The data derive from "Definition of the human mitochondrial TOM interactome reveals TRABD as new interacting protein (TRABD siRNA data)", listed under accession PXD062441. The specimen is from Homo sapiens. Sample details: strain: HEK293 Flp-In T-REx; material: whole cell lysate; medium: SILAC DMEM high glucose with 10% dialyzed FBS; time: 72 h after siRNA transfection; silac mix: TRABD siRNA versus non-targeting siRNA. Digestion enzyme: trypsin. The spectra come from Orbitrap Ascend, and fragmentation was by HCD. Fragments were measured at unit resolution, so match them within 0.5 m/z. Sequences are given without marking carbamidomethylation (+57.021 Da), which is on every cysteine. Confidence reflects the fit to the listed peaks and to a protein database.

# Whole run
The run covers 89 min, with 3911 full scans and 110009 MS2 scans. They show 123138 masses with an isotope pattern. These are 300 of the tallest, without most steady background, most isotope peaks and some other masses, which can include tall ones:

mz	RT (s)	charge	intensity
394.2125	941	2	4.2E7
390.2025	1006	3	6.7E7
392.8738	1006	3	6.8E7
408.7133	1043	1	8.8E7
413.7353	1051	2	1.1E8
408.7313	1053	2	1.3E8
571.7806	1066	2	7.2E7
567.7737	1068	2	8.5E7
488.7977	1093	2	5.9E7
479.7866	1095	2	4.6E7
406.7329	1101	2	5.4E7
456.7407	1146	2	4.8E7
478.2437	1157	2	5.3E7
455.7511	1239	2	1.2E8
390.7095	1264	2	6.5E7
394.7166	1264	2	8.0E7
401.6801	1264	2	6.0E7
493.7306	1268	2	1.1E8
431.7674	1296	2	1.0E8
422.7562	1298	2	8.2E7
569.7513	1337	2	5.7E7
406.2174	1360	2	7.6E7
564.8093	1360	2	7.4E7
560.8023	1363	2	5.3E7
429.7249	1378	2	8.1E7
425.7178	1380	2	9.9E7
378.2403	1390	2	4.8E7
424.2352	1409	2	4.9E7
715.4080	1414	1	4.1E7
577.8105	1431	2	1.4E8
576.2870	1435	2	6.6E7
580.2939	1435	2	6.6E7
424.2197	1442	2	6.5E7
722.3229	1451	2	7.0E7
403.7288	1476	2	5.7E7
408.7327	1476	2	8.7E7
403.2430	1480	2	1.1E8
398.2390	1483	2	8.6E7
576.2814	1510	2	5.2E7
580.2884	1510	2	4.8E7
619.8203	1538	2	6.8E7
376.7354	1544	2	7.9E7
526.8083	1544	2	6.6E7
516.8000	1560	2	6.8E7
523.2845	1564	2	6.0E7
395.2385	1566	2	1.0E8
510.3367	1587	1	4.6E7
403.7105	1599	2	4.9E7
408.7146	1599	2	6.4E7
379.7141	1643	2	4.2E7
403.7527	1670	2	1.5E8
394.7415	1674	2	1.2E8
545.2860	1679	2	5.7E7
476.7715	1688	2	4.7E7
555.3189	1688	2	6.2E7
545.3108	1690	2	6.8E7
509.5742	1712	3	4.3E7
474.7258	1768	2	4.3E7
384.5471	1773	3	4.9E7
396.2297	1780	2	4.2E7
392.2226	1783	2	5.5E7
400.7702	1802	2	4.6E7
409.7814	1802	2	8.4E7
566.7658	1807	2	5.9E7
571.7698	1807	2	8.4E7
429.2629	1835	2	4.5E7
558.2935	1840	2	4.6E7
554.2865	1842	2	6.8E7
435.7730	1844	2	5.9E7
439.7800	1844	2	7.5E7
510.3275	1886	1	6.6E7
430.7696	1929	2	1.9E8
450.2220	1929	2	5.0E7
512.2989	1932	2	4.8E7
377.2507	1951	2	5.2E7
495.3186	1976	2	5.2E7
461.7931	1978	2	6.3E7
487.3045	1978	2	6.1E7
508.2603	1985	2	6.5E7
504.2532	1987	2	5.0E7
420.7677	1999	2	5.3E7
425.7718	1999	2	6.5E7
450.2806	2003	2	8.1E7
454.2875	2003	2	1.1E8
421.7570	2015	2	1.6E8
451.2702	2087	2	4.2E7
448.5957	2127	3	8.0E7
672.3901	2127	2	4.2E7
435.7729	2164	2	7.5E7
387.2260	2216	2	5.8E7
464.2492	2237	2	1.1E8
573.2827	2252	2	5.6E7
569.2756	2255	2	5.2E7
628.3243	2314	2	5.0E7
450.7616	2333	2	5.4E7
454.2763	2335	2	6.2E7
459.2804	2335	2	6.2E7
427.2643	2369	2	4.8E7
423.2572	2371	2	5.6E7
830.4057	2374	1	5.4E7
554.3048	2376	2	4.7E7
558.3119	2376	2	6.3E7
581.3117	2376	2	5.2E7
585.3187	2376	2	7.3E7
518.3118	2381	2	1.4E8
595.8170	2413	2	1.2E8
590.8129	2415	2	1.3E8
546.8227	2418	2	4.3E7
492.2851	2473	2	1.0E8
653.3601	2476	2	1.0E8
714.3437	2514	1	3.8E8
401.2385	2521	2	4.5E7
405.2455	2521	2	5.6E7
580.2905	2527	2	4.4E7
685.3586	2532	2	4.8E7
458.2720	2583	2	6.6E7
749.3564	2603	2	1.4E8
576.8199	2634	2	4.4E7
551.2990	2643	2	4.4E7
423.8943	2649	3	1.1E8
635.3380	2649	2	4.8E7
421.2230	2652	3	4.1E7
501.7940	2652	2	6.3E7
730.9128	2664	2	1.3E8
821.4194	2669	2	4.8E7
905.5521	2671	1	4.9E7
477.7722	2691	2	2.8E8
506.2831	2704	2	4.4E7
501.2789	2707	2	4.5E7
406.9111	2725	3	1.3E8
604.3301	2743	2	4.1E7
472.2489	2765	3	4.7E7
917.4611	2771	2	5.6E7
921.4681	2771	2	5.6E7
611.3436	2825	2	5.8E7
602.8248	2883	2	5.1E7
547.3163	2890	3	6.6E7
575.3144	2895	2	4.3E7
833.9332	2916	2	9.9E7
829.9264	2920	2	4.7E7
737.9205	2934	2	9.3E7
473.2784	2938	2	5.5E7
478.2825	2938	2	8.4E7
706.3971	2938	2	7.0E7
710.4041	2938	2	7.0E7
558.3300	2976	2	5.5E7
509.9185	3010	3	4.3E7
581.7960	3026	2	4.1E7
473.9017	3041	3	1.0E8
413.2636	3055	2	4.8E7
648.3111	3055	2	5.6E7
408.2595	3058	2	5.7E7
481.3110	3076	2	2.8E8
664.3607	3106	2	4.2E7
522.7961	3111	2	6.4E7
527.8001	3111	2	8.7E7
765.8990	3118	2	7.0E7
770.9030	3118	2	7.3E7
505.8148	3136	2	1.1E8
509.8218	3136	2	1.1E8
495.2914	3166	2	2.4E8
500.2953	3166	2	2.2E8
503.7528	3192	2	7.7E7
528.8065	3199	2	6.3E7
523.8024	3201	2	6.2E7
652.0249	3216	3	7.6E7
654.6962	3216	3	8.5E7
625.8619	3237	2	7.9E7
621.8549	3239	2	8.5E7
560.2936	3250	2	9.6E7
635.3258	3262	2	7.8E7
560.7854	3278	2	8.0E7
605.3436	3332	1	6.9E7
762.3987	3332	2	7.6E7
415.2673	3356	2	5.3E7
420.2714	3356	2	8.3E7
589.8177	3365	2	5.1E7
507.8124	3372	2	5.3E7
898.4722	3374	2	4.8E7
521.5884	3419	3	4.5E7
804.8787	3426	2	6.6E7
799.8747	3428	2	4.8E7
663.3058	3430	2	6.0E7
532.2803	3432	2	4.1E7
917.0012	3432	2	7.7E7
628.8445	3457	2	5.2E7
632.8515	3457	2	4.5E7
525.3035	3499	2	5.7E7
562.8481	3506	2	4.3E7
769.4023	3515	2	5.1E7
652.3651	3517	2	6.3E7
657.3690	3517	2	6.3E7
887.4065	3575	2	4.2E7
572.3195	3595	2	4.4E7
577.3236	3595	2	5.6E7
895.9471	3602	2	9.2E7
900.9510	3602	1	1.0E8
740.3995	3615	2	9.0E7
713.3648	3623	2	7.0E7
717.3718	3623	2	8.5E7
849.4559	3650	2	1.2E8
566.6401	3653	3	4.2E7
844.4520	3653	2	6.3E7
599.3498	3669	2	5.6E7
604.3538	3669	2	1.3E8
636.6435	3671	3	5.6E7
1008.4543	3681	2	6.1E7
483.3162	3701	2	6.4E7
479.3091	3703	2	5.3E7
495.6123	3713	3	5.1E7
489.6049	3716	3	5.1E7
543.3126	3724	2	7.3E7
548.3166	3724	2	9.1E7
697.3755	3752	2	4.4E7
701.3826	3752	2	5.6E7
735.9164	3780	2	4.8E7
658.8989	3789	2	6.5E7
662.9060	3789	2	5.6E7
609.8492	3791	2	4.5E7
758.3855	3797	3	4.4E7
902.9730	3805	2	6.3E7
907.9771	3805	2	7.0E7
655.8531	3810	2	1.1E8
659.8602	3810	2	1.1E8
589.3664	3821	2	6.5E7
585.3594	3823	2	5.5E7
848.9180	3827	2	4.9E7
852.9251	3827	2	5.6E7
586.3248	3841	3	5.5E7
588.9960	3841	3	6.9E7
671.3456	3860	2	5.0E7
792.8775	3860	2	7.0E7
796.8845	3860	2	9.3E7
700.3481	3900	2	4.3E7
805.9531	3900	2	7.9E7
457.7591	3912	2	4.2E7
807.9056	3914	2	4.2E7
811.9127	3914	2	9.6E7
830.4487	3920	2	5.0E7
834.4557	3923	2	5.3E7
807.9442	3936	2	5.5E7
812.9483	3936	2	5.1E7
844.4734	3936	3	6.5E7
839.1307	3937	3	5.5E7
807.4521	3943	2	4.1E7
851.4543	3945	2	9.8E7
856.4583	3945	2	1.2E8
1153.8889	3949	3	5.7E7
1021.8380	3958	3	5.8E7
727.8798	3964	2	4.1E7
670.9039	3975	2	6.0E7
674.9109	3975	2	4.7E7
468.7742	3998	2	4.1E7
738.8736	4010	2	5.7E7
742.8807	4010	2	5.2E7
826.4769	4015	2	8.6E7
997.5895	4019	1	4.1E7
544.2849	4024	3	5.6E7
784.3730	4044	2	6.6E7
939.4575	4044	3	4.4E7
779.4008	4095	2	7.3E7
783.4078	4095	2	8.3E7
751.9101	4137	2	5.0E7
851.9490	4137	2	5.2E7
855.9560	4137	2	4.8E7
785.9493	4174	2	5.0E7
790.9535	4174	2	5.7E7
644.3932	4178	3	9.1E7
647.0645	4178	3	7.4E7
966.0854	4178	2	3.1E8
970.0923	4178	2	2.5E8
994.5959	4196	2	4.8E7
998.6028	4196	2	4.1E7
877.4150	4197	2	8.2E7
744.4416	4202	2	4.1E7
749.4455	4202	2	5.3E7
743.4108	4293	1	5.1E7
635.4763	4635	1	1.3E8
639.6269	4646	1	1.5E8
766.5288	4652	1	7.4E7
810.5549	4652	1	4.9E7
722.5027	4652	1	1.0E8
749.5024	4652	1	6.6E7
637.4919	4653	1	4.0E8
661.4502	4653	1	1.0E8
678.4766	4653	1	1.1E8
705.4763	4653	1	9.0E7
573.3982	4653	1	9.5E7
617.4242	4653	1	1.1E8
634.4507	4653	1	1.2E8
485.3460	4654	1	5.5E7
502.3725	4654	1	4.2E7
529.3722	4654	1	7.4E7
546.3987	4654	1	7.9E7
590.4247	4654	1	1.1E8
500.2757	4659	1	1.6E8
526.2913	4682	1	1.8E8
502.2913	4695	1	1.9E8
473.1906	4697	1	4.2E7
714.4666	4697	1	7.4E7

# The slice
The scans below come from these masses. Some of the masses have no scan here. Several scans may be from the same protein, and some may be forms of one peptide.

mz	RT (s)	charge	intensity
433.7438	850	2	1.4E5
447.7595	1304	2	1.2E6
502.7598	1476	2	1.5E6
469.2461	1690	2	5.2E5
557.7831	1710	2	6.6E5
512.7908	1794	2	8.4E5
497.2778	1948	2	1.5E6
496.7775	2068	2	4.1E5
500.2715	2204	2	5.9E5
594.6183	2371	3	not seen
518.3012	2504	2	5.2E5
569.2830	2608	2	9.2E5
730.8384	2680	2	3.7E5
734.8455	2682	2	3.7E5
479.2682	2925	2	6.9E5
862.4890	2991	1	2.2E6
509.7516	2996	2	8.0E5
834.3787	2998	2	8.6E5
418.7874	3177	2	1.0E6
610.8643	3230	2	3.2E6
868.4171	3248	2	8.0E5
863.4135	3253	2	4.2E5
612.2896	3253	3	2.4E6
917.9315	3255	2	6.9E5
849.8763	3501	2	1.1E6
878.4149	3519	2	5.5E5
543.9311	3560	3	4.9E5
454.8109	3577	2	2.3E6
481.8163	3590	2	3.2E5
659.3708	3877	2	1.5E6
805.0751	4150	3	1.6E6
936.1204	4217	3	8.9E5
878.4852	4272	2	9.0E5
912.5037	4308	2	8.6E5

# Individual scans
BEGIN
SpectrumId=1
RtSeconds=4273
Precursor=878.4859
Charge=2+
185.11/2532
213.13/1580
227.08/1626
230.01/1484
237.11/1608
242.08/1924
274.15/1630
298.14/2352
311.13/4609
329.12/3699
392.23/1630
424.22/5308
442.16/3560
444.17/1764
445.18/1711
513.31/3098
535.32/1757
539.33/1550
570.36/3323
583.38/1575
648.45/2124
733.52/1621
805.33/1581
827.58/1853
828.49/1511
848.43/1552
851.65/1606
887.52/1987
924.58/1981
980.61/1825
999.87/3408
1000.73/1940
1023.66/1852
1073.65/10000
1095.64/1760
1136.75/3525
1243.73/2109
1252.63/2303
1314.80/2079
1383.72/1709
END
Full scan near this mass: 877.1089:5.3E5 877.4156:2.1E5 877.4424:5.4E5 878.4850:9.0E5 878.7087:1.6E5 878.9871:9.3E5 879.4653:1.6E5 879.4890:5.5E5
Peak identities:
648.45 → y5
924.58 → y7 +LY
1023.66 → y8 +V
1136.75 → y9 +L
733.52 → b8
274.15 → y2-NH3
Proposed sequence: GMGGAFVLVLYDEIK(+8.01)K(+8.01) (less likely); else GMGGAFVLVLYDELK(+8.01)K(+8.01) (less likely)
Protein: ADP/ATP translocase 2 (SLC25A5, P05141) (or a close relative), if the peptide is right

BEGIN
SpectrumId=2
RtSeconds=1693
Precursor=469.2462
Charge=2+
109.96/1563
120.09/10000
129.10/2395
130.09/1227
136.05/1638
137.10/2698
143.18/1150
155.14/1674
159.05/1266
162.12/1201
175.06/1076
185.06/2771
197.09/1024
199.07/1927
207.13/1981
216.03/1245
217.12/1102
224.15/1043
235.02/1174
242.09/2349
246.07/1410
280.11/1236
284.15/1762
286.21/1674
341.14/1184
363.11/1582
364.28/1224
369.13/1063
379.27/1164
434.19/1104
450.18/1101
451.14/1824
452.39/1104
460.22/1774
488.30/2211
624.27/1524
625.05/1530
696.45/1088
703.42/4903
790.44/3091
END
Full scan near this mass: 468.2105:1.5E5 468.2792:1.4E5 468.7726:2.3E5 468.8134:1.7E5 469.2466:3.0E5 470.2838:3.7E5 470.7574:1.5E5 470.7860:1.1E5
Peak identities:
155.14 → y1 +K(+8.01)
242.09 → y2 +S
341.14 → y3 +V
488.30 → y4 +F
703.42 → y6 +SQ
790.44 → y7 +S
235.02 → b2 +FS
450.18 → b4 +SQ
696.45 → b6 +FV
137.10 → y1-H2O
224.15 → y2-H2O
207.13 → a2
460.22 → prec-H2O²⁺
Proposed sequence: FSSQFVSK(+8.01) (almost certain)
Protein: SUN domain-containing protein 1 (SUN1, O94901)

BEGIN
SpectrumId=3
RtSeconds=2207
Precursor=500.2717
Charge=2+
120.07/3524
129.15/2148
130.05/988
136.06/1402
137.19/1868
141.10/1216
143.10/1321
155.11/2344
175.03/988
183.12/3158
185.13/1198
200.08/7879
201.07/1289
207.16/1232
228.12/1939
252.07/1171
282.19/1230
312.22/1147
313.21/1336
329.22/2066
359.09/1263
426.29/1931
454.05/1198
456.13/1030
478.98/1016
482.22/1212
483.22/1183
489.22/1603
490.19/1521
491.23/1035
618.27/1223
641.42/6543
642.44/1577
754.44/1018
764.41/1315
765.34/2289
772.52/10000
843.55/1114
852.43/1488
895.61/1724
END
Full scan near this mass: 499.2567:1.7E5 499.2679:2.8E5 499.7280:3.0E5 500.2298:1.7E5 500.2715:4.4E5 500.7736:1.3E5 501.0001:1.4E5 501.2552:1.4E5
Peak identities:
155.11 → y1 +K(+8.01)
313.21 → y3 +GT
426.29 → y4 +L
641.42 → y6 +SQ
772.52 → y7 +M
228.12 → b2 +NL
359.09 → b3 +M
137.19 → y1-H2O
754.44 → y7-H2O
200.08 → a2
642.44 → y6 iso1
Proposed sequence: NLMSQLGTK(+8.01) (almost certain)
Protein: Syntaxin-12 (STX12, Q86Y82)

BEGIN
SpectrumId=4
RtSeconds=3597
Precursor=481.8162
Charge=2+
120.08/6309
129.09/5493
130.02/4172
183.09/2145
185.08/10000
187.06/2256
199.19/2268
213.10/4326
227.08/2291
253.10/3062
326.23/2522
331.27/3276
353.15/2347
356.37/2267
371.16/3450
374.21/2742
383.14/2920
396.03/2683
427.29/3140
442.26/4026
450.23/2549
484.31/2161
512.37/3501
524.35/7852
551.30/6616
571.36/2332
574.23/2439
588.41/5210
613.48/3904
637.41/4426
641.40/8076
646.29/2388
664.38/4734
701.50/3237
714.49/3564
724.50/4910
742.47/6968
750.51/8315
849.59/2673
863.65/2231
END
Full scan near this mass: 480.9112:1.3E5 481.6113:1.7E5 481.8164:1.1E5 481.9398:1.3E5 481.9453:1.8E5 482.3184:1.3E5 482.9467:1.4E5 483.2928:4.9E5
Peak identities:
185.08 → y1 +R(+10.01)
427.29 → y3 +LE
524.35 → y4 +P
637.41 → y5 +L
750.51 → y6 +L
863.65 → y7 +L
213.10 → b2 +VL
326.23 → b3 +L
Proposed sequence: VLLLPLER(+10.01) (almost certain)
Protein: E3 ubiquitin-protein ligase UBR5 (UBR5, O95071)

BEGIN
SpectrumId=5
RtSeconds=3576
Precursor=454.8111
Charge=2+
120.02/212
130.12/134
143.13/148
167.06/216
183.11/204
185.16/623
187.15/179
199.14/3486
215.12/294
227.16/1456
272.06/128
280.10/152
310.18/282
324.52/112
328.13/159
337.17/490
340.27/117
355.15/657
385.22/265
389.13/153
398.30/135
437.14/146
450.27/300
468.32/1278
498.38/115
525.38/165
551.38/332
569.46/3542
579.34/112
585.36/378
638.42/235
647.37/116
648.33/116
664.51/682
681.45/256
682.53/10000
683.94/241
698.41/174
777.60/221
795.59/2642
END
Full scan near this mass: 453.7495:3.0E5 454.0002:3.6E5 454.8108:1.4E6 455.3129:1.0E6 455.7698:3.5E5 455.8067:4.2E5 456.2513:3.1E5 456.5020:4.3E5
Peak identities:
185.16 → y1 +R(+10.01)
355.15 → y3 +GI
468.32 → y4 +L
569.46 → y5 +T
682.53 → y6 +L
795.59 → y7 +L
227.16 → b2 +IL
167.06 → y1-H2O
337.17 → y3-H2O
450.27 → y4-H2O
551.38 → y5-H2O
664.51 → y6-H2O
777.60 → y7-H2O
199.14 → a2
Proposed sequence: ILLTLGIR(+10.01) (almost certain)
Protein: Cell cycle and apoptosis regulator protein 2 (CCAR2, Q8N163)

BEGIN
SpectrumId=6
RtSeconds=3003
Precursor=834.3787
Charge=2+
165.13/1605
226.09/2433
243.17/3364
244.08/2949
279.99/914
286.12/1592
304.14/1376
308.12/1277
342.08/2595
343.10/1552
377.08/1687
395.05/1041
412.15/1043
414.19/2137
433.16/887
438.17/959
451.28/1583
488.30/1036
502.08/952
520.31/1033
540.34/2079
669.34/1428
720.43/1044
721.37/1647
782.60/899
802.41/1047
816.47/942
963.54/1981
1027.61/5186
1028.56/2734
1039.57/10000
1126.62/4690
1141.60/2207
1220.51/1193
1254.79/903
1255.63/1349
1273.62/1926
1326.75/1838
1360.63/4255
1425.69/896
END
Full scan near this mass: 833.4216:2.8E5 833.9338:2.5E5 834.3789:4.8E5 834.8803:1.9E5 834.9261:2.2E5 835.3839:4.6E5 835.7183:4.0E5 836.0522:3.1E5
Peak identities:
412.15 → y3 +VQR(+10.01)
540.34 → y4 +Q
669.34 → y5 +E
782.60 → y6 +I
1039.57 → y8 +PC
520.31 → y8²⁺
1126.62 → y9 +S
1273.62 → y10 +F
1360.63 → y11 +S
308.12 → b2 +FC
395.05 → b3 +S
1255.63 → y10-H2O
377.08 → b3-H2O
279.99 → a2
Proposed sequence: FCSFSPCIEQVQR(+10.01) (almost certain)
Protein: tRNA (adenine(58)-N(1))-methyltransferase catalytic subunit TRMT61A (TRMT61A, Q96FX7)

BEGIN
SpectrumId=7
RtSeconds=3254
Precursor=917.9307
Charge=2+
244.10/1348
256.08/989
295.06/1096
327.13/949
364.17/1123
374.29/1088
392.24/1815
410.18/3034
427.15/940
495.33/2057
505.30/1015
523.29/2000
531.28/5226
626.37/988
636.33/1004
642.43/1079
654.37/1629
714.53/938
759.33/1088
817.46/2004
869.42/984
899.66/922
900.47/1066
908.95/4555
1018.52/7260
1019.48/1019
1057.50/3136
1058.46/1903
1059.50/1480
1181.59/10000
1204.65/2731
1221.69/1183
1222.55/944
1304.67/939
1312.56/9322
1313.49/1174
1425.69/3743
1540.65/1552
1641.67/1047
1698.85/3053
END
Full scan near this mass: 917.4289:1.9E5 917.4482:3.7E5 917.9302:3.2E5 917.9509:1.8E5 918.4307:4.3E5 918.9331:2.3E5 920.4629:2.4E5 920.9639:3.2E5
Peak identities:
531.28 → y3 +CWR(+10.01)
759.33 → y5 +LD
1018.52 → y8 +TGT
1181.59 → y9 +Y
1312.56 → y10 +M
1425.69 → y11 +I
1540.65 → y12 +D
1641.67 → y13 +T
1698.85 → y14 +G
410.18 → b4
523.29 → b5 +I
654.37 → b6 +M
817.46 → b7 +Y
1304.67 → b12
392.24 → b4-H2O
505.30 → b5-H2O
636.33 → b6-H2O
495.33 → a5
626.37 → a6
900.47 → b8-H2O or y7-NH3
908.95 → prec-H2O²⁺
1019.48 → y8 iso1
1313.49 → y10 iso1
Proposed sequence: K(+8.01)GTDIMYTGTLDCWR(+10.01) (almost certain)
Protein: ADP/ATP translocase 2 (SLC25A5, P05141)

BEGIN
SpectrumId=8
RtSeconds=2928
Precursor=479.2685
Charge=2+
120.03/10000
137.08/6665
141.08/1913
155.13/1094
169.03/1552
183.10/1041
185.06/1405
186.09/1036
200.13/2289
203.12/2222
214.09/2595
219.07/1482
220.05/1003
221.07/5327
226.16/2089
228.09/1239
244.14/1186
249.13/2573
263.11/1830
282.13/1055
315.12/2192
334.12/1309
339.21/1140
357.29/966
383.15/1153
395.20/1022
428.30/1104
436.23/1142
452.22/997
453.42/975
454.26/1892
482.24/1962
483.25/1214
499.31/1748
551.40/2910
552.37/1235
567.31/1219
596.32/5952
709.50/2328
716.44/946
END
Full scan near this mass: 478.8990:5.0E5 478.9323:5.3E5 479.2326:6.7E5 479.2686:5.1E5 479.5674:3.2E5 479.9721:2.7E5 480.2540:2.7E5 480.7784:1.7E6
Peak identities:
155.13 → y1 +K(+8.01)
315.12 → y2 +C
428.30 → y3 +L
499.31 → y4 +A
596.32 → y5 +P
709.50 → y6 +L
249.13 → b2 +TF
137.08 → y1-H2O
482.24 → y4-NH3
221.07 → a2
334.12 → a3
120.03 → imm(F)
Proposed sequence: TFLPALCK(+8.01) (almost certain)
Protein: E3 ubiquitin-protein ligase HECTD1 (HECTD1, Q9ULT8)

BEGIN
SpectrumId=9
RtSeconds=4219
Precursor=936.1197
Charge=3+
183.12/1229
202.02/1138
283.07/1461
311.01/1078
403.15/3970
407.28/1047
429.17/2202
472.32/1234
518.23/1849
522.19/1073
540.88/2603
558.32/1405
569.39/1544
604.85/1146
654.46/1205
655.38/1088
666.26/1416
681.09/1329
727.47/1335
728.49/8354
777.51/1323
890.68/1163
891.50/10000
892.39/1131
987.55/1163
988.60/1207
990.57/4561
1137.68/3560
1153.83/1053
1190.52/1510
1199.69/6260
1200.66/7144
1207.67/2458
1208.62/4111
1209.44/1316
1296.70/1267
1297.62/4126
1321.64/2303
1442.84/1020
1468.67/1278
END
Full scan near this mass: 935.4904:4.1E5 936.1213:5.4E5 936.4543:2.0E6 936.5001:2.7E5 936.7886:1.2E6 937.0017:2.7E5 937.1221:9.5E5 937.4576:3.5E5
Peak identities:
403.15 → y3 +FAR(+10.01)
202.02 → y3²⁺
518.23 → y4 +D
728.49 → y6 +PL
891.50 → y7 +Y
990.57 → y8 +V
1137.68 → y9 +F
1297.62 → y10 +C
311.01 → b2 +YF
666.26 → b6
540.88 → b12²⁺
1208.62 → b14 +GA
604.85 → b14²⁺
890.68 → y16-H2O²⁺
1190.52 → b14-H2O
283.07 → a2
569.39 → b13²⁺ or y9²⁺
892.39 → y7 iso1
1209.44 → b14 iso1
Proposed sequence: YFAGNLASGGAAGATSLCFVYPLDFAR(+10.01) (highly likely)
Protein: ADP/ATP translocase 2 (SLC25A5, P05141) (or a close relative)

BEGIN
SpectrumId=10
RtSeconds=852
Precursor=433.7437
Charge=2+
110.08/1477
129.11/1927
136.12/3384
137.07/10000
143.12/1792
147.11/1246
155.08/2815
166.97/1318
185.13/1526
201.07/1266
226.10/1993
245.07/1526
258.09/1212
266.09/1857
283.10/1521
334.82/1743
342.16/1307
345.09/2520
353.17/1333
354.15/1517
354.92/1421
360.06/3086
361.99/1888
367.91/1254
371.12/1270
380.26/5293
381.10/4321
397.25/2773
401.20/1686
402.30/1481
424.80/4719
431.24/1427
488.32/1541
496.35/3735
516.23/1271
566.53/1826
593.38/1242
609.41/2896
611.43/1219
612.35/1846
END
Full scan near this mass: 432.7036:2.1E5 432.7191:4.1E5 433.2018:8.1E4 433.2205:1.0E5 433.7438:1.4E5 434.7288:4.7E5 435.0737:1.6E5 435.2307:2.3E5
Peak identities:
155.08 → y1 +K(+8.01)
283.10 → y2 +Q
397.25 → y3 +N
496.35 → y4 +V
609.41 → y5 +L
258.09 → b2 +QE
371.12 → b3 +L
137.07 → y1-H2O
380.26 → y3-NH3
353.17 → b3-H2O
354.15 → b3-NH3
424.80 → prec-H2O²⁺
Proposed sequence: QELVNQK(+8.01) (almost certain)
Protein: Phosphatidylinositol transfer protein alpha isoform (PITPNA, Q00169)

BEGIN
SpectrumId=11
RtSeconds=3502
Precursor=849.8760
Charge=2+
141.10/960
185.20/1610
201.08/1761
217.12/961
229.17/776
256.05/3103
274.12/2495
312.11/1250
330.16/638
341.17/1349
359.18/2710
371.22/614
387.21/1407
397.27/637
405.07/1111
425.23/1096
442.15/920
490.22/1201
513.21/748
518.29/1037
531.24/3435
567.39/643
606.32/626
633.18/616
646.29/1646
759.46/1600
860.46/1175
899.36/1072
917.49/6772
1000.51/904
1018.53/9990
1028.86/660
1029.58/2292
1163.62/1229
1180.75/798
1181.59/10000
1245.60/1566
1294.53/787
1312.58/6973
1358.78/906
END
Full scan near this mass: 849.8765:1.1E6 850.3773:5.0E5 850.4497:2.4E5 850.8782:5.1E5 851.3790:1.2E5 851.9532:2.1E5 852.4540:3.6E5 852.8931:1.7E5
Relative to scan 7, this peptide measures about 136.11 Da lighter. Shared peaks include scan 7's y3, y5, y8, y9 and y10. Moved by the same mass: that scan's b4 to 274.12 (b3 here), b5 to 387.21 (b4 here), b6 to 518.29 (b5 here).
Peak identities:
185.20 → y1 +R(+10.01)
371.22 → y2 +W
531.24 → y3 +C
646.29 → y4 +D
759.46 → y5 +L
860.46 → y6 +T
917.49 → y7 +G
1018.53 → y8 +T
1181.59 → y9 +Y
1312.58 → y10 +M
274.12 → b3 +GTD
387.21 → b4 +I
518.29 → b5 +M
513.21 → y3-H2O
899.36 → y7-H2O
1000.51 → y8-H2O
1163.62 → y9-H2O
1294.53 → y10-H2O
141.10 → b2-H2O
256.05 → b3-H2O
359.18 → a4
490.22 → a5
Proposed sequence: GTDIMYTGTLDCWR(+10.01) (almost certain)
Protein: ADP/ATP translocase 2 (SLC25A5, P05141)

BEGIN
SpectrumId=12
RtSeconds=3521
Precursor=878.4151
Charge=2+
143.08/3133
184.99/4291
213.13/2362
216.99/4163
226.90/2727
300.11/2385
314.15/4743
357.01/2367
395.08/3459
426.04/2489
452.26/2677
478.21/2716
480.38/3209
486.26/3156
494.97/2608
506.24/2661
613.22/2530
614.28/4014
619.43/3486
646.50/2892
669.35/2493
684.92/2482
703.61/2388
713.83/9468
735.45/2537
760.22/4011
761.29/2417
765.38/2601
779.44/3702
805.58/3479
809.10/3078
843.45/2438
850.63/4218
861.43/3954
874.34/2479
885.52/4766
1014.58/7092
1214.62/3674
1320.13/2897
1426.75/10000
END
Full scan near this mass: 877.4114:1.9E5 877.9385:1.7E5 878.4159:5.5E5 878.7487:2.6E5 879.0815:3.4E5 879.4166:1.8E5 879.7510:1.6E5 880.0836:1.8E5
Peak identities:
184.99 → y1 +R(+10.01)
314.15 → y2 +E
486.26 → y4 +GD
614.28 → y5 +Q
885.52 → y8 +SAL
1014.58 → y9 +E
1214.62 → y11 +SI
1426.75 → y13 +PD
713.83 → y13²⁺
216.99 → b2 +SE
843.45 → a8
Proposed sequence: SELPDSIESALQGDER(+10.01) (almost certain)
Protein: E3 ubiquitin-protein ligase HECTD1 (HECTD1, Q9ULT8)

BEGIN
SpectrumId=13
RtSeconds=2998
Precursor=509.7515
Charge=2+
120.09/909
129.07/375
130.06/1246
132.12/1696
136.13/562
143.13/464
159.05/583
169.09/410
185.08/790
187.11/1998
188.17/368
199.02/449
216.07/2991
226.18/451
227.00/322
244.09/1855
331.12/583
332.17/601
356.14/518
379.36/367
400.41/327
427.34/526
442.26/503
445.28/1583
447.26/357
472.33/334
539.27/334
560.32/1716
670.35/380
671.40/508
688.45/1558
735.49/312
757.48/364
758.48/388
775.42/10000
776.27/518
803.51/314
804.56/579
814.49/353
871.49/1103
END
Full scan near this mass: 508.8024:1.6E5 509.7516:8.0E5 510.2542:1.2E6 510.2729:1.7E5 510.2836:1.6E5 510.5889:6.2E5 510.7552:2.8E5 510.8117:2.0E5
Peak identities:
185.08 → y1 +R(+10.01)
332.17 → y2 +F
445.28 → y3 +L
560.32 → y4 +D
688.45 → y5 +Q
775.42 → y6 +S
244.09 → b2 +GW
331.12 → b3 +S
427.34 → y3-H2O
671.40 → y5-NH3
226.18 → b2-H2O
442.26 → b4-NH3
216.07 → a2
120.09 → imm(F)
159.05 → imm(W)
776.27 → y6 iso1
Proposed sequence: GWSQDLFR(+10.01) (almost certain)
Protein: NADH dehydrogenase [ubiquinone] 1 alpha subcomplex assembly factor 2 (NDUFAF2, Q8N183)

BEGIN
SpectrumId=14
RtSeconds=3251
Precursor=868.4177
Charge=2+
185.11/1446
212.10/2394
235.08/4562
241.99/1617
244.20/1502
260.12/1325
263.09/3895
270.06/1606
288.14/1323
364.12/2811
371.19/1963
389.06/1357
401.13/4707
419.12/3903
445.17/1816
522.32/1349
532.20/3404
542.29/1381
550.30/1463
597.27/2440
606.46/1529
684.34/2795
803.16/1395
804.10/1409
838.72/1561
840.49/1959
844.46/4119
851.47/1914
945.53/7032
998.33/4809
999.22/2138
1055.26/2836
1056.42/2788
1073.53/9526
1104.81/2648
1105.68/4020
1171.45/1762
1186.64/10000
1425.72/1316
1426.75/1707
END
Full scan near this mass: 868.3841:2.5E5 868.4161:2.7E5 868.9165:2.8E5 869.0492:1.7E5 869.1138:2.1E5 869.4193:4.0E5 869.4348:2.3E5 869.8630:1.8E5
Peak identities:
185.11 → y1 +R(+10.01)
597.27 → y5
684.34 → y6 +S
844.46 → y7 +C
945.53 → y8 +T
1073.53 → y9 +Q
1186.64 → y10 +I
263.09 → b2 +DF
550.30 → b5 +SSI
419.12 → b4-H2O
532.20 → b5-H2O
235.08 → a2
522.32 → a5 or y4-H2O
Proposed sequence: DFSSIIQTCSGNIQR(+10.01) (almost certain)
Protein: Syntaxin-12 (STX12, Q86Y82)

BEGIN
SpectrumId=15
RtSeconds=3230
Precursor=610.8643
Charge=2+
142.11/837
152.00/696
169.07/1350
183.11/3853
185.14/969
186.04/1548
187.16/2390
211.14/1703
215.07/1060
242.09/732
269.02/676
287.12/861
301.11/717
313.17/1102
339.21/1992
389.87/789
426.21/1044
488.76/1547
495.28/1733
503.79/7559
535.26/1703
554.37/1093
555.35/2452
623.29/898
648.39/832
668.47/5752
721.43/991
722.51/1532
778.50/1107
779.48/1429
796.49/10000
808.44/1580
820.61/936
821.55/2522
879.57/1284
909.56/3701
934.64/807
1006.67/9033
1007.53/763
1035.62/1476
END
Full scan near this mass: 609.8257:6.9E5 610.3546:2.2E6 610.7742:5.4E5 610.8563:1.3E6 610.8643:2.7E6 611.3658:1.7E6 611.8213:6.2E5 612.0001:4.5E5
Peak identities:
185.14 → y1 +R(+10.01)
313.17 → y2 +Q
426.21 → y3 +I
555.35 → y4 +E
668.47 → y5 +L
796.49 → y6 +Q
909.56 → y7 +L
1006.67 → y8 +P
503.79 → y8²⁺
554.37 → y9²⁺ +T
215.07 → b2 +LT
779.48 → y6-NH3
389.87 → y6-H2O²⁺
535.26 → b5-H2O
648.39 → b6-H2O
187.16 → a2
778.50 → b7-NH3 or y6-H2O
1007.53 → y8 iso1
Proposed sequence: LTPLQLEIQR(+10.01) (almost certain)
Protein: Cell cycle and apoptosis regulator protein 2 (CCAR2, Q8N163)

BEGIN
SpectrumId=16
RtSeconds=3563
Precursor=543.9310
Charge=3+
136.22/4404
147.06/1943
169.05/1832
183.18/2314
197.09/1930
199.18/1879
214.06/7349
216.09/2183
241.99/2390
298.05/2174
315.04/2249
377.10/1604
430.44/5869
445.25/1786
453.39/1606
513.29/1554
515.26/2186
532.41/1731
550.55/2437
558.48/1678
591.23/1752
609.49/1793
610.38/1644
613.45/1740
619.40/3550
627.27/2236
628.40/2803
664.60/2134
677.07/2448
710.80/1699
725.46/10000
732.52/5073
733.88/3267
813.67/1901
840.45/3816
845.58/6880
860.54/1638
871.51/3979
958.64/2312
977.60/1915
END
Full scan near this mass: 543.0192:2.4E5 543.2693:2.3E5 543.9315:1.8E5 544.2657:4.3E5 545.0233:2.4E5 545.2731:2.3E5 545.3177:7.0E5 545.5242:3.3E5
Peak identities:
515.26 → y4
628.40 → y5 +L
725.46 → y6 +P
840.45 → y7 +D
977.60 → y8 +H
619.40 → y10²⁺ +FL
677.07 → y11²⁺ +D
733.88 → y12²⁺ +N
197.09 → b3²⁺ +YND
453.39 → b7²⁺
558.48 → b9²⁺ +PL
298.05 → y2-NH3
315.04 → y2 or y5²⁺
136.22 → imm(Y)
Proposed sequence: YNDFLHDPLSLCK(+8.01) (almost certain)
Protein: Putative phospholipase B-like 2 (PLBD2, Q8NHP8)

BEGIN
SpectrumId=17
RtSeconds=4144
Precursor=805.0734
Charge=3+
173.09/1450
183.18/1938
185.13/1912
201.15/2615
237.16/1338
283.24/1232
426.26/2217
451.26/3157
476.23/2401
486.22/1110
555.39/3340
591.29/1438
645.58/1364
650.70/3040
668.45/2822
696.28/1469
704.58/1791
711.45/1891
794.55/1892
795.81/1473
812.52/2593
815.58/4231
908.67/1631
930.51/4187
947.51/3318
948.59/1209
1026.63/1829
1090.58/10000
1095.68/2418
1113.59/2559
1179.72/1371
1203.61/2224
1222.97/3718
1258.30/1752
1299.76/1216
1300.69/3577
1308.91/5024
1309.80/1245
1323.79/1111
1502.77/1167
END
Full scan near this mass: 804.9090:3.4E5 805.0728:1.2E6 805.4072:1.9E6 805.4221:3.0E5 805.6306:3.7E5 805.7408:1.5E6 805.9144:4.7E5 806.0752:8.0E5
Peak identities:
185.13 → y1 +R(+10.01)
426.26 → y3 +LQ
555.39 → y4 +E
668.45 → y5 +L
815.58 → y6 +F
930.51 → y7 +D
1090.58 → y8 +C
1203.61 → y9 +I
1300.69 → y10 +P
650.70 → y10²⁺
1502.77 → y12 +DS
237.16 → b2 +VH
451.26 → b4 +LT
711.45 → b6 +PY
812.52 → b7 +T
1026.63 → b9 +VD
1113.59 → b10 +S
1323.79 → b12 +PI
794.55 → b7-H2O
1095.68 → b10-H2O
Proposed sequence: VHLTPYTVDSPICDFLELQR(+10.01) (almost certain)
Protein: Cell cycle and apoptosis regulator protein 2 (CCAR2, Q8N163)

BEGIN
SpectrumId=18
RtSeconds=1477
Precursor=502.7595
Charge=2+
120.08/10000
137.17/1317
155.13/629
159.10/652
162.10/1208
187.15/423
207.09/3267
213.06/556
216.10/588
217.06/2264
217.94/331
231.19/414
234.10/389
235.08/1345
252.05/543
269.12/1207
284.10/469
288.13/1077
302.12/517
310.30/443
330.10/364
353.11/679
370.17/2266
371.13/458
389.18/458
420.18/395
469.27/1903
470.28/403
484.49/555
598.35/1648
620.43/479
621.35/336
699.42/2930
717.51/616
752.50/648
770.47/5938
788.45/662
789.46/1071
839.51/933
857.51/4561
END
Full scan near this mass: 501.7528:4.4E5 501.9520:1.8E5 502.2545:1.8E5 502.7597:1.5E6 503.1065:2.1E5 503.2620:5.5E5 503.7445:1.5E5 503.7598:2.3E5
Peak identities:
155.13 → y1 +K(+8.01)
269.12 → y2 +N
370.17 → y3 +T
469.27 → y4 +V
598.35 → y5 +E
699.42 → y6 +T
770.47 → y7 +A
857.51 → y8 +S
235.08 → b2 +FS
137.17 → y1-H2O
252.05 → y2-NH3
353.11 → y3-NH3
752.50 → y7-H2O
839.51 → y8-H2O
217.06 → b2-H2O
288.13 → b3-H2O
389.18 → b4-H2O
207.09 → a2
371.13 → y3 iso1
470.28 → y4 iso1
Proposed sequence: FSATEVTNK(+8.01) (almost certain)
Protein: Cell cycle and apoptosis regulator protein 2 (CCAR2, Q8N163)

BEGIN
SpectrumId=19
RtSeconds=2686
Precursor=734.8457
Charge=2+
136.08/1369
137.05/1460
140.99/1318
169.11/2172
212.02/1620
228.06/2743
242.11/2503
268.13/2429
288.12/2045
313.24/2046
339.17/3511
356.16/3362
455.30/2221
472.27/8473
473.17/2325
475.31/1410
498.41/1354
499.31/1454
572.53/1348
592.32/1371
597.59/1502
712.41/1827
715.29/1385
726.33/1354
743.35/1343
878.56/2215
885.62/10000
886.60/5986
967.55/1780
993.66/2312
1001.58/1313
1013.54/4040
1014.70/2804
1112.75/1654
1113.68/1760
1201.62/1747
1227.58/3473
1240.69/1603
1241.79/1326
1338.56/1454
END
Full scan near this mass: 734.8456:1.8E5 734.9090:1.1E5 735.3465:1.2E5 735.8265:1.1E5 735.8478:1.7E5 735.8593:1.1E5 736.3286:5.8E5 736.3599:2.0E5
Peak identities:
715.29 → y6
878.56 → y7 +Y
993.66 → y8 +D
1227.58 → y10 +AY
242.11 → b2 +IQ
137.05 → y1-H2O
455.30 → y4-H2O
1338.56 → y11-NH3
313.24 → y3 or b3
136.08 → imm(Y)
Proposed sequence: IQAYDYLECSAK(+8.01) (almost certain)
Protein: Rho-related GTP-binding protein RhoB (RHOB, P62745)

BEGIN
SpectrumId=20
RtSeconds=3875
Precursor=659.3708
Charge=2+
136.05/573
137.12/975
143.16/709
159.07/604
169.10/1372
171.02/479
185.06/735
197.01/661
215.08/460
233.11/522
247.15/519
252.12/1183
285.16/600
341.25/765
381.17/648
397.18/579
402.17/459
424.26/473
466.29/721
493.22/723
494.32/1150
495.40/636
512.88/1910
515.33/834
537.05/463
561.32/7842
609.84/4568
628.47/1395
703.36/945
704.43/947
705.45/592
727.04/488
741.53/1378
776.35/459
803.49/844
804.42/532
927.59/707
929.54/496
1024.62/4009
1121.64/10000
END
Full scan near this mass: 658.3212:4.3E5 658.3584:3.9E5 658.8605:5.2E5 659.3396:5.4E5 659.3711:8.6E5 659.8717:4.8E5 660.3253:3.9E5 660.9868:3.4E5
Peak identities:
185.06 → y1 +R(+10.01)
515.33 → y4 +AMQ
628.47 → y5 +I
741.53 → y6 +L
927.59 → y7 +W
1024.62 → y8 +P
512.88 → y8²⁺
1121.64 → y9 +P
561.32 → y9²⁺
609.84 → y10²⁺ +P
803.49 → b7
169.10 → a2
159.07 → imm(W)
804.42 → b7 iso1
Proposed sequence: VPPPWLIAMQR(+10.01) (almost certain)
Protein: Splicing factor 3B subunit 2 (SF3B2, Q13435)

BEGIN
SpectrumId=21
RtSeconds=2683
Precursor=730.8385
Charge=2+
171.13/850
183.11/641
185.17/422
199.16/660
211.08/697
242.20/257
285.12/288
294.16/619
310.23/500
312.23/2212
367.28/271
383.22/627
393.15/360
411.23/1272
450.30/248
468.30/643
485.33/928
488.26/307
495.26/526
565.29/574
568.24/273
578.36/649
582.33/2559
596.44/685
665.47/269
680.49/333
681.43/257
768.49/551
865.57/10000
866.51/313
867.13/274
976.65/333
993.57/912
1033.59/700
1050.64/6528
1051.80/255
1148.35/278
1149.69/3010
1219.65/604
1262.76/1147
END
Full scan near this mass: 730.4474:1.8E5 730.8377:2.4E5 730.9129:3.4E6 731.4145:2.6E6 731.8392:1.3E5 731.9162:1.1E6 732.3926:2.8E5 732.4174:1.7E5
Peak identities:
1148.35 → y9
1219.65 → y10 +A
242.20 → b2 +IQ
285.12 → a3
Proposed sequence: IQAYDYLECSAK (highly likely)
Protein: Rho-related GTP-binding protein RhoB (RHOB, P62745)

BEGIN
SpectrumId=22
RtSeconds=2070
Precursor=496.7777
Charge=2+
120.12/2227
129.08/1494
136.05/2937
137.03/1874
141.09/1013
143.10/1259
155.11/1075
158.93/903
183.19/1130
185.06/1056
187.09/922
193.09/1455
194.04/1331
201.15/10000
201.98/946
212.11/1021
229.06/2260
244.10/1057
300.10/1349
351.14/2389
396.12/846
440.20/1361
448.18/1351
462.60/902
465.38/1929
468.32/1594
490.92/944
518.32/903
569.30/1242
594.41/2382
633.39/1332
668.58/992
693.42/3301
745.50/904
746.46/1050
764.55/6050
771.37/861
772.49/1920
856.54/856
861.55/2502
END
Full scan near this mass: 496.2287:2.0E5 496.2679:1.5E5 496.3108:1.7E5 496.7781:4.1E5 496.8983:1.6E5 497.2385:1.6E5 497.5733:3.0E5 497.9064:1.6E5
Peak identities:
155.11 → y1 +K(+8.01)
351.14 → y3 +PV
465.38 → y4 +N
594.41 → y5 +E
693.42 → y6 +V
764.55 → y7 +A
229.06 → b2 +DL
300.10 → b3 +A
746.46 → y7-H2O
201.15 → a2
Proposed sequence: DLAVENPVK(+8.01) (almost certain)
Protein: Mitochondrial chaperone BCS1 (BCS1L, Q9Y276)

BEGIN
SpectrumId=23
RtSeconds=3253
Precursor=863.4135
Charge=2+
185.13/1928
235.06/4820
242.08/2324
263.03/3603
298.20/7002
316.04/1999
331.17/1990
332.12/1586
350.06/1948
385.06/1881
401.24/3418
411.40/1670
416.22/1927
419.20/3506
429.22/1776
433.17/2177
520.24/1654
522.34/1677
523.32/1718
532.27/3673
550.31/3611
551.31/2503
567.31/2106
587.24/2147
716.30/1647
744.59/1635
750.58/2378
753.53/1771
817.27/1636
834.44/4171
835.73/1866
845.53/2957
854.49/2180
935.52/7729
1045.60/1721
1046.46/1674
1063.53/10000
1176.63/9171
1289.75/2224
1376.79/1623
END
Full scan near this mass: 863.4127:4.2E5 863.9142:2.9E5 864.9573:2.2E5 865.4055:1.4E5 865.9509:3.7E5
Compared with scan 14, the neutral mass is about 10.01 Da lighter. The peaks in common include that scan's b2 and b5. Shifted by that mass: scan 14's y5 to 587.24, y7 to 834.44, y8 to 935.52, y9 to 1063.53, y10 to 1176.63.
Peak identities:
416.22 → y3 +IQR
587.24 → y5 +GN
834.44 → y7 +CS
935.52 → y8 +T
1063.53 → y9 +Q
1176.63 → y10 +I
1289.75 → y11 +I
1376.79 → y12 +S
263.03 → b2 +DF
350.06 → b3 +S
550.31 → b5 +SI
1045.60 → y9-H2O
523.32 → y9-H2O²⁺
419.20 → b4-H2O
235.06 → a2
522.34 → a5
532.27 → b5-H2O or y9²⁺
854.49 → prec-H2O²⁺
Proposed sequence: DFSSIIQTCSGNIQR (almost certain)
Protein: Syntaxin-12 (STX12, Q86Y82)

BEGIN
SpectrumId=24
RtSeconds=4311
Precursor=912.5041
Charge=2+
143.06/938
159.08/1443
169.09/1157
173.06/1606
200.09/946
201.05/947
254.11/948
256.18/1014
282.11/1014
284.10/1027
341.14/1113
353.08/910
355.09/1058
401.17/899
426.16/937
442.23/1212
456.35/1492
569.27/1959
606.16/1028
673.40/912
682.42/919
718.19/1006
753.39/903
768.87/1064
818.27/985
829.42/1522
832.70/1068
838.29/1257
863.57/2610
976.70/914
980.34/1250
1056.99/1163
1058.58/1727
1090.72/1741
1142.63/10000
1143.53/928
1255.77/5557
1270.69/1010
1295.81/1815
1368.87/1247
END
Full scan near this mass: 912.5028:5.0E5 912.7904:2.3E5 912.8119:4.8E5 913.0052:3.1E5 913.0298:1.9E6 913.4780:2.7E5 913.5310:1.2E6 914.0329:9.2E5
Peak identities:
1142.63 → y10
1255.77 → y11 +L
1368.87 → y12 +I
768.87 → y14²⁺ +PA
173.06 → b2 +TA
456.35 → b5 +DPA
569.27 → b6 +I
682.42 → b7 +L
1143.53 → y10 iso1
Proposed sequence: TADPAILPNVLICLASR (highly likely)
Protein: Schlafen family member 11 (SLFN11, Q7Z7L1)

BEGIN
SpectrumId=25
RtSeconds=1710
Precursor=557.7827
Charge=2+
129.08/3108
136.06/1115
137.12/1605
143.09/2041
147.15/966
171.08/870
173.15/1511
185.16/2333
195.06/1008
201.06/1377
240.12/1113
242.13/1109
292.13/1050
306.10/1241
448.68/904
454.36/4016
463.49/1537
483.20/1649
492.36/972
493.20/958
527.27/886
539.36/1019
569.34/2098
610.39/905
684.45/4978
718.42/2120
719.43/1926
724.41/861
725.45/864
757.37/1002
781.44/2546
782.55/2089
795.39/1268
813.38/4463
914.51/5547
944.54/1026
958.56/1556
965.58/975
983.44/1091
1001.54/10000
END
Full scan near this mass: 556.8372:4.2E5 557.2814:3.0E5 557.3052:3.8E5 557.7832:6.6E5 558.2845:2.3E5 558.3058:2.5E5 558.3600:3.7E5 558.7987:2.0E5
Peak identities:
185.16 → y1 +R(+10.01)
454.36 → y4 +GLV
569.34 → y5 +D
684.45 → y6 +D
813.38 → y7 +E
914.51 → y8 +T
1001.54 → y9 +S
201.06 → b2 +IS
718.42 → b7
173.15 → a2
Proposed sequence: ISTEDDGLVR(+10.01) (almost certain)
Protein: Putative E3 ubiquitin-protein ligase UBR7 (UBR7, Q8N806)

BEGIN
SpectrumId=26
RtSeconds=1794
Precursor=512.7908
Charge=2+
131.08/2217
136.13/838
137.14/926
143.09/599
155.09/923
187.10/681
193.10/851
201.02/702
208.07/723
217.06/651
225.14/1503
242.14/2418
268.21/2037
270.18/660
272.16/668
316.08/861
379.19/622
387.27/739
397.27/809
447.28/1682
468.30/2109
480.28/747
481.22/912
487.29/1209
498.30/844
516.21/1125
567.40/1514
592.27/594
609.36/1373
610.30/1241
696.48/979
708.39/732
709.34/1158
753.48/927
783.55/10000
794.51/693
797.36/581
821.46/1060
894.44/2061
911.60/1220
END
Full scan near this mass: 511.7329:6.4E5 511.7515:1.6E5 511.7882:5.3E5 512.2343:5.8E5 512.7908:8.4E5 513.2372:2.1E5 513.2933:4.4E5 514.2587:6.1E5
Peak identities:
155.09 → y1 +K(+8.01)
268.21 → y2 +L
397.27 → y3 +E
468.30 → y4 +A
567.40 → y5 +V
696.48 → y6 +E
783.55 → y7 +S
911.60 → y8 +Q
242.14 → b2 +LQ
137.14 → y1-H2O
379.19 → y3-H2O
894.44 → y8-NH3
447.28 → y8-H2O²⁺
225.14 → b2-NH3
Proposed sequence: LQSEVAELK(+8.01) (almost certain)
Protein: IST1 homolog (IST1, P53990)

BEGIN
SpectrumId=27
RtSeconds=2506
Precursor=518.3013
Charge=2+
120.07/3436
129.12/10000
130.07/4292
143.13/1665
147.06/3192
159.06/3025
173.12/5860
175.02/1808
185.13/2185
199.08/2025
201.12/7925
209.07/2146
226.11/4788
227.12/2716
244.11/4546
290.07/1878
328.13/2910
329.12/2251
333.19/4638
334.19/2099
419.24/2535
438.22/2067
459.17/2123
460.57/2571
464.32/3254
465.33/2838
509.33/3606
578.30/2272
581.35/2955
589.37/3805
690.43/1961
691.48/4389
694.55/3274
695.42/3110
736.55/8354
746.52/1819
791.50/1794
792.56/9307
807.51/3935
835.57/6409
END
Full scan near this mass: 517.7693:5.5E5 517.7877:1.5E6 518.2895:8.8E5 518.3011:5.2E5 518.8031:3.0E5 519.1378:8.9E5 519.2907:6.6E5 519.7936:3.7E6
Peak identities:
185.13 → y1 +R(+10.01)
419.24 → y3 +HP
589.37 → y5 +GI
736.55 → y6 +F
835.57 → y7 +V
201.12 → b2 +SI
173.12 → a2
509.33 → prec-H2O²⁺
120.07 → imm(F)
Proposed sequence: SIVFGIHPR(+10.01) (almost certain)
Protein: Schlafen family member 11 (SLFN11, Q7Z7L1) (or a close relative)

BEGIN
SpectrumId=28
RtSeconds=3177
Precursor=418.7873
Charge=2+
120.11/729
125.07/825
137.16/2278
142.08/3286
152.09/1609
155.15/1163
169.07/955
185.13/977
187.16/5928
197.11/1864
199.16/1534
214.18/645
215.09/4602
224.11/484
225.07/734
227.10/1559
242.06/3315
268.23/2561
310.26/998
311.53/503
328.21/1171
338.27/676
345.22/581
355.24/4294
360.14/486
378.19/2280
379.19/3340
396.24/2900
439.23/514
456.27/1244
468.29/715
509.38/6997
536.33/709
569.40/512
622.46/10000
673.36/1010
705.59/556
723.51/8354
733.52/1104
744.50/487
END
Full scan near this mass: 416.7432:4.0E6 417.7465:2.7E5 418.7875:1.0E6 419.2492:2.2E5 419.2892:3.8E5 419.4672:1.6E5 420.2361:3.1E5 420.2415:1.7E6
Peak identities:
155.15 → y1 +K(+8.01)
268.23 → y2 +L
396.24 → y3 +Q
509.38 → y4 +L
622.46 → y5 +L
723.51 → y6 +T
215.09 → b2 +LT
328.21 → b3 +L
569.40 → b5 +LQ
137.16 → y1-H2O
378.19 → y3-H2O
705.59 → y6-H2O
197.11 → b2-H2O
310.26 → b3-H2O
187.16 → a2
Proposed sequence: LTLLQLK(+8.01) (almost certain)
Protein: Putative phospholipase B-like 2 (PLBD2, Q8NHP8)

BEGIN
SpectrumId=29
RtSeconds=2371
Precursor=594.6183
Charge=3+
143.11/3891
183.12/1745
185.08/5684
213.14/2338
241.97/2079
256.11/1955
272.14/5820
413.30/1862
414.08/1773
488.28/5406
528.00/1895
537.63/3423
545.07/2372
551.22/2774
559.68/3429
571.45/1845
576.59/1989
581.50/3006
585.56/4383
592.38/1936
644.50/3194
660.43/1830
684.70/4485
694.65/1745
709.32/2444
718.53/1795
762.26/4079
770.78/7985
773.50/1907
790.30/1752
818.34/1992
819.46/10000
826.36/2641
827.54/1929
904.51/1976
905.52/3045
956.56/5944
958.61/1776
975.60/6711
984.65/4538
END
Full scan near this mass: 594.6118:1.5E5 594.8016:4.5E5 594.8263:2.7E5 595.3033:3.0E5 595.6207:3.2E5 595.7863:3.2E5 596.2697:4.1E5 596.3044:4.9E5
Peak identities:
185.08 → y1 +R(+10.01)
272.14 → y2 +S
762.26 → y6
819.46 → y7 +G
956.56 → y8 +H
592.38 → y10²⁺ +NL
684.70 → y12²⁺ +AN
770.78 → y14²⁺ +GD
241.97 → b2 +LQ
826.36 → b8
790.30 → b15-H2O²⁺
Proposed sequence: LQGDANNLHGFEVDSR(+10.01) (almost certain)
Protein: DNA-directed RNA polymerases I, II, and III subunit RPABC3 (POLR2H, P52434)

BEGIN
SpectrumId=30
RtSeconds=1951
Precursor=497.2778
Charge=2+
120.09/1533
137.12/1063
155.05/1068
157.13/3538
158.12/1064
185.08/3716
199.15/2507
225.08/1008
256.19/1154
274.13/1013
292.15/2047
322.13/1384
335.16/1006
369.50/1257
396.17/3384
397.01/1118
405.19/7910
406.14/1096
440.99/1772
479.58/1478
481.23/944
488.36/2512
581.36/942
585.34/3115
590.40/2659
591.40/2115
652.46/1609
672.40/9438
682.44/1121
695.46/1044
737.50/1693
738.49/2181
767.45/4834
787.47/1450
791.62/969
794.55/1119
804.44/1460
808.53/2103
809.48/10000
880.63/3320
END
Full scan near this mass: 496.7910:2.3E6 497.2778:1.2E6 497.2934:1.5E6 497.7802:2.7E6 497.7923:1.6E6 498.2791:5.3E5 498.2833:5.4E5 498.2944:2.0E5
Peak identities:
585.34 → y4
672.40 → y5 +S
809.48 → y6 +H
322.13 → b3 +AIH
157.13 → a2
185.08 → y1 or b2
396.17 → y6-H2O²⁺ or b7-H2O²⁺
405.19 → y6²⁺ or b7²⁺
488.36 → prec-H2O²⁺
Proposed sequence: AIHSWLTR(+10.01) (almost certain)
Protein: Proteasome subunit beta type-4 (PSMB4, P28070)

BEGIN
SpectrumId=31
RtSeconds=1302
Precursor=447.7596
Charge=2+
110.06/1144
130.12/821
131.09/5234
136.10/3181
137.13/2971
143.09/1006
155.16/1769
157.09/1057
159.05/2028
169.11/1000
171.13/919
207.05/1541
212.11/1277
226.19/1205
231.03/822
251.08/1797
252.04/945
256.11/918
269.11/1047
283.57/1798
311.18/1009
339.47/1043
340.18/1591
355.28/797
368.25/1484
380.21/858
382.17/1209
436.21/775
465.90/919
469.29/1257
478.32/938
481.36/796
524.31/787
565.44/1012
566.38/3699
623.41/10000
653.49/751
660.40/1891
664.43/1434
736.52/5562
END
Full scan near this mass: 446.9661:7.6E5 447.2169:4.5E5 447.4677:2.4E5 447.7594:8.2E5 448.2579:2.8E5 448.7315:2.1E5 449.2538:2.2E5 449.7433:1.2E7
Peak identities:
155.16 → y1 +K(+8.01)
256.11 → y2 +T
355.28 → y3 +V
469.29 → y4 +N
566.38 → y5 +P
623.41 → y6 +G
736.52 → y7 +L
159.05 → b2 +SA
311.18 → b4-H2O
131.09 → a2
Proposed sequence: SALGPNVTK(+8.01) (almost certain)
Protein: Zinc finger CCCH domain-containing protein 15 (ZC3H15, Q8WU90)

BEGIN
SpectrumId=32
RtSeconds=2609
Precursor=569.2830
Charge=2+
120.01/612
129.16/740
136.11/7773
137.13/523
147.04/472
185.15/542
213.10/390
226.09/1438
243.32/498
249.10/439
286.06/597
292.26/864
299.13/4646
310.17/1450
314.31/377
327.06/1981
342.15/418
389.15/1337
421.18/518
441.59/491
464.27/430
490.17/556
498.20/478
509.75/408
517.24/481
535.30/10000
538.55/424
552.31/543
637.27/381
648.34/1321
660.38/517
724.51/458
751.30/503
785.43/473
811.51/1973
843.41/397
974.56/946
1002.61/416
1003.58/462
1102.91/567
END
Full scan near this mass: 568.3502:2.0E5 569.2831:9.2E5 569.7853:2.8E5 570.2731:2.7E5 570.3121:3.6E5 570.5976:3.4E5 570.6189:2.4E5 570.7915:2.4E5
Peak identities:
147.04 → y1 +K
310.17 → y2 +Y
535.30 → y4 +PQ
648.34 → y5 +I
811.51 → y6 +Y
974.56 → y7 +Y
327.06 → b2 +YY
490.17 → b3 +Y
129.16 → y1-H2O
292.26 → y2-H2O
421.18 → y3-NH3
517.24 → y4-H2O
299.13 → a2
Proposed sequence: YYYIPQYK (almost certain)
Protein: NADH dehydrogenase [ubiquinone] 1 alpha subcomplex assembly factor 2 (NDUFAF2, Q8N183)

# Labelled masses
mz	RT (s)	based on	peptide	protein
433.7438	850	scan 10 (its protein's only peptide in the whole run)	QELVNQK(+8.01)	PITPNA (rests on one peptide)
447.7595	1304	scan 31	SALGPNVTK(+8.01)	ZC3H15
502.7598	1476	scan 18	FSATEVTNK(+8.01)	CCAR2
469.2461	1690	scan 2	FSSQFVSK(+8.01)	SUN1
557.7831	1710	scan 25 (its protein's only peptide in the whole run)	ISTEDDGLVR(+10.01)	UBR7 (rests on one peptide)
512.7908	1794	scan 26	LQSEVAELK(+8.01)	IST1
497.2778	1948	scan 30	AIHSWLTR(+10.01)	PSMB4
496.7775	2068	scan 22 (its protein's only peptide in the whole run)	DLAVENPVK(+8.01)	BCS1L (rests on one peptide)
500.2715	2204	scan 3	NLMSQLGTK(+8.01)	STX12
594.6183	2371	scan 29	LQGDANNLHGFEVDSR(+10.01)	POLR2H
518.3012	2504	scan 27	SIVFGIHPR(+10.01)	SLFN11 (or a close relative)
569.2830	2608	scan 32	YYYIPQYK	NDUFAF2
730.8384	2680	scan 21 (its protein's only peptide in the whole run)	IQAYDYLECSAK	RHOB (rests on one peptide)
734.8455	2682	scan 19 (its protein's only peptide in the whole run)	IQAYDYLECSAK(+8.01)	RHOB (rests on one peptide)
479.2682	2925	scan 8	TFLPALCK(+8.01)	HECTD1
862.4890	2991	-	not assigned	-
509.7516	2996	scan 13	GWSQDLFR(+10.01)	NDUFAF2
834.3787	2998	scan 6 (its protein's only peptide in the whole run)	FCSFSPCIEQVQR(+10.01)	TRMT61A (rests on one peptide)
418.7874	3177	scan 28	LTLLQLK(+8.01)	PLBD2
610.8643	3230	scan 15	LTPLQLEIQR(+10.01)	CCAR2
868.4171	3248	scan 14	DFSSIIQTCSGNIQR(+10.01)	STX12
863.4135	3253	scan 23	DFSSIIQTCSGNIQR	STX12
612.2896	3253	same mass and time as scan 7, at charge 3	K(+8.01)GTDIMYTGTLDCWR(+10.01)	SLC25A5
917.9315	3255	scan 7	K(+8.01)GTDIMYTGTLDCWR(+10.01)	SLC25A5
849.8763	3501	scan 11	GTDIMYTGTLDCWR(+10.01)	SLC25A5
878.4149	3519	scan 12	SELPDSIESALQGDER(+10.01)	HECTD1
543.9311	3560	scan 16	YNDFLHDPLSLCK(+8.01)	PLBD2
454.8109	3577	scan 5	ILLTLGIR(+10.01)	CCAR2
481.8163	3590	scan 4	VLLLPLER(+10.01)	UBR5
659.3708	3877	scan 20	VPPPWLIAMQR(+10.01)	SF3B2
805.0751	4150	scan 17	VHLTPYTVDSPICDFLELQR(+10.01)	CCAR2
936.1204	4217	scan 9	YFAGNLASGGAAGATSLCFVYPLDFAR(+10.01)	SLC25A5 (or a close relative)
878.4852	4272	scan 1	GMGGAFVLVLYDEIK(+8.01)K(+8.01) (only a guess)	SLC25A5 (or a close relative), if the peptide is right
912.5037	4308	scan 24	TADPAILPNVLICLASR	SLFN11

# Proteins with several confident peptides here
- Scans 3, 14 and 23: 2 peptides of Syntaxin-12 (STX12, Q86Y82). These scans cover residues 21-35 and 45-53 of its 276 residues.
- Scans 5, 15, 17 and 18: 4 peptides of Cell cycle and apoptosis regulator protein 2 (CCAR2, Q8N163). These scans cover residues 226-245, 728-735, 847-855 and 896-905 of its 923 residues.
- Scans 7, 9 and 11: 3 peptides of ADP/ATP translocase 2 (SLC25A5, P05141). These scans cover residues 112-138 and 245-259 of its 298 residues. 1 of the peptides could also come from a close relative. Scan 1 may belong here too.
- Scans 8 and 12: 2 peptides of E3 ubiquitin-protein ligase HECTD1 (HECTD1, Q9ULT8). These scans cover residues 52-59 and 300-315 of its 2610 residues.
- Scans 13 and 32: 2 peptides of NADH dehydrogenase [ubiquinone] 1 alpha subcomplex assembly factor 2 (NDUFAF2, Q8N183). These scans cover residues 2-9 and 32-39 of its 169 residues.
- Scans 16 and 28: 2 peptides of Putative phospholipase B-like 2 (PLBD2, Q8NHP8). These scans cover residues 184-190 and 481-493 of its 589 residues.
- Scans 24 and 27: 2 peptides of Schlafen family member 11 (SLFN11, Q7Z7L1). These scans cover residues 863-888 of its 901 residues. 1 of the peptides could also come from a close relative.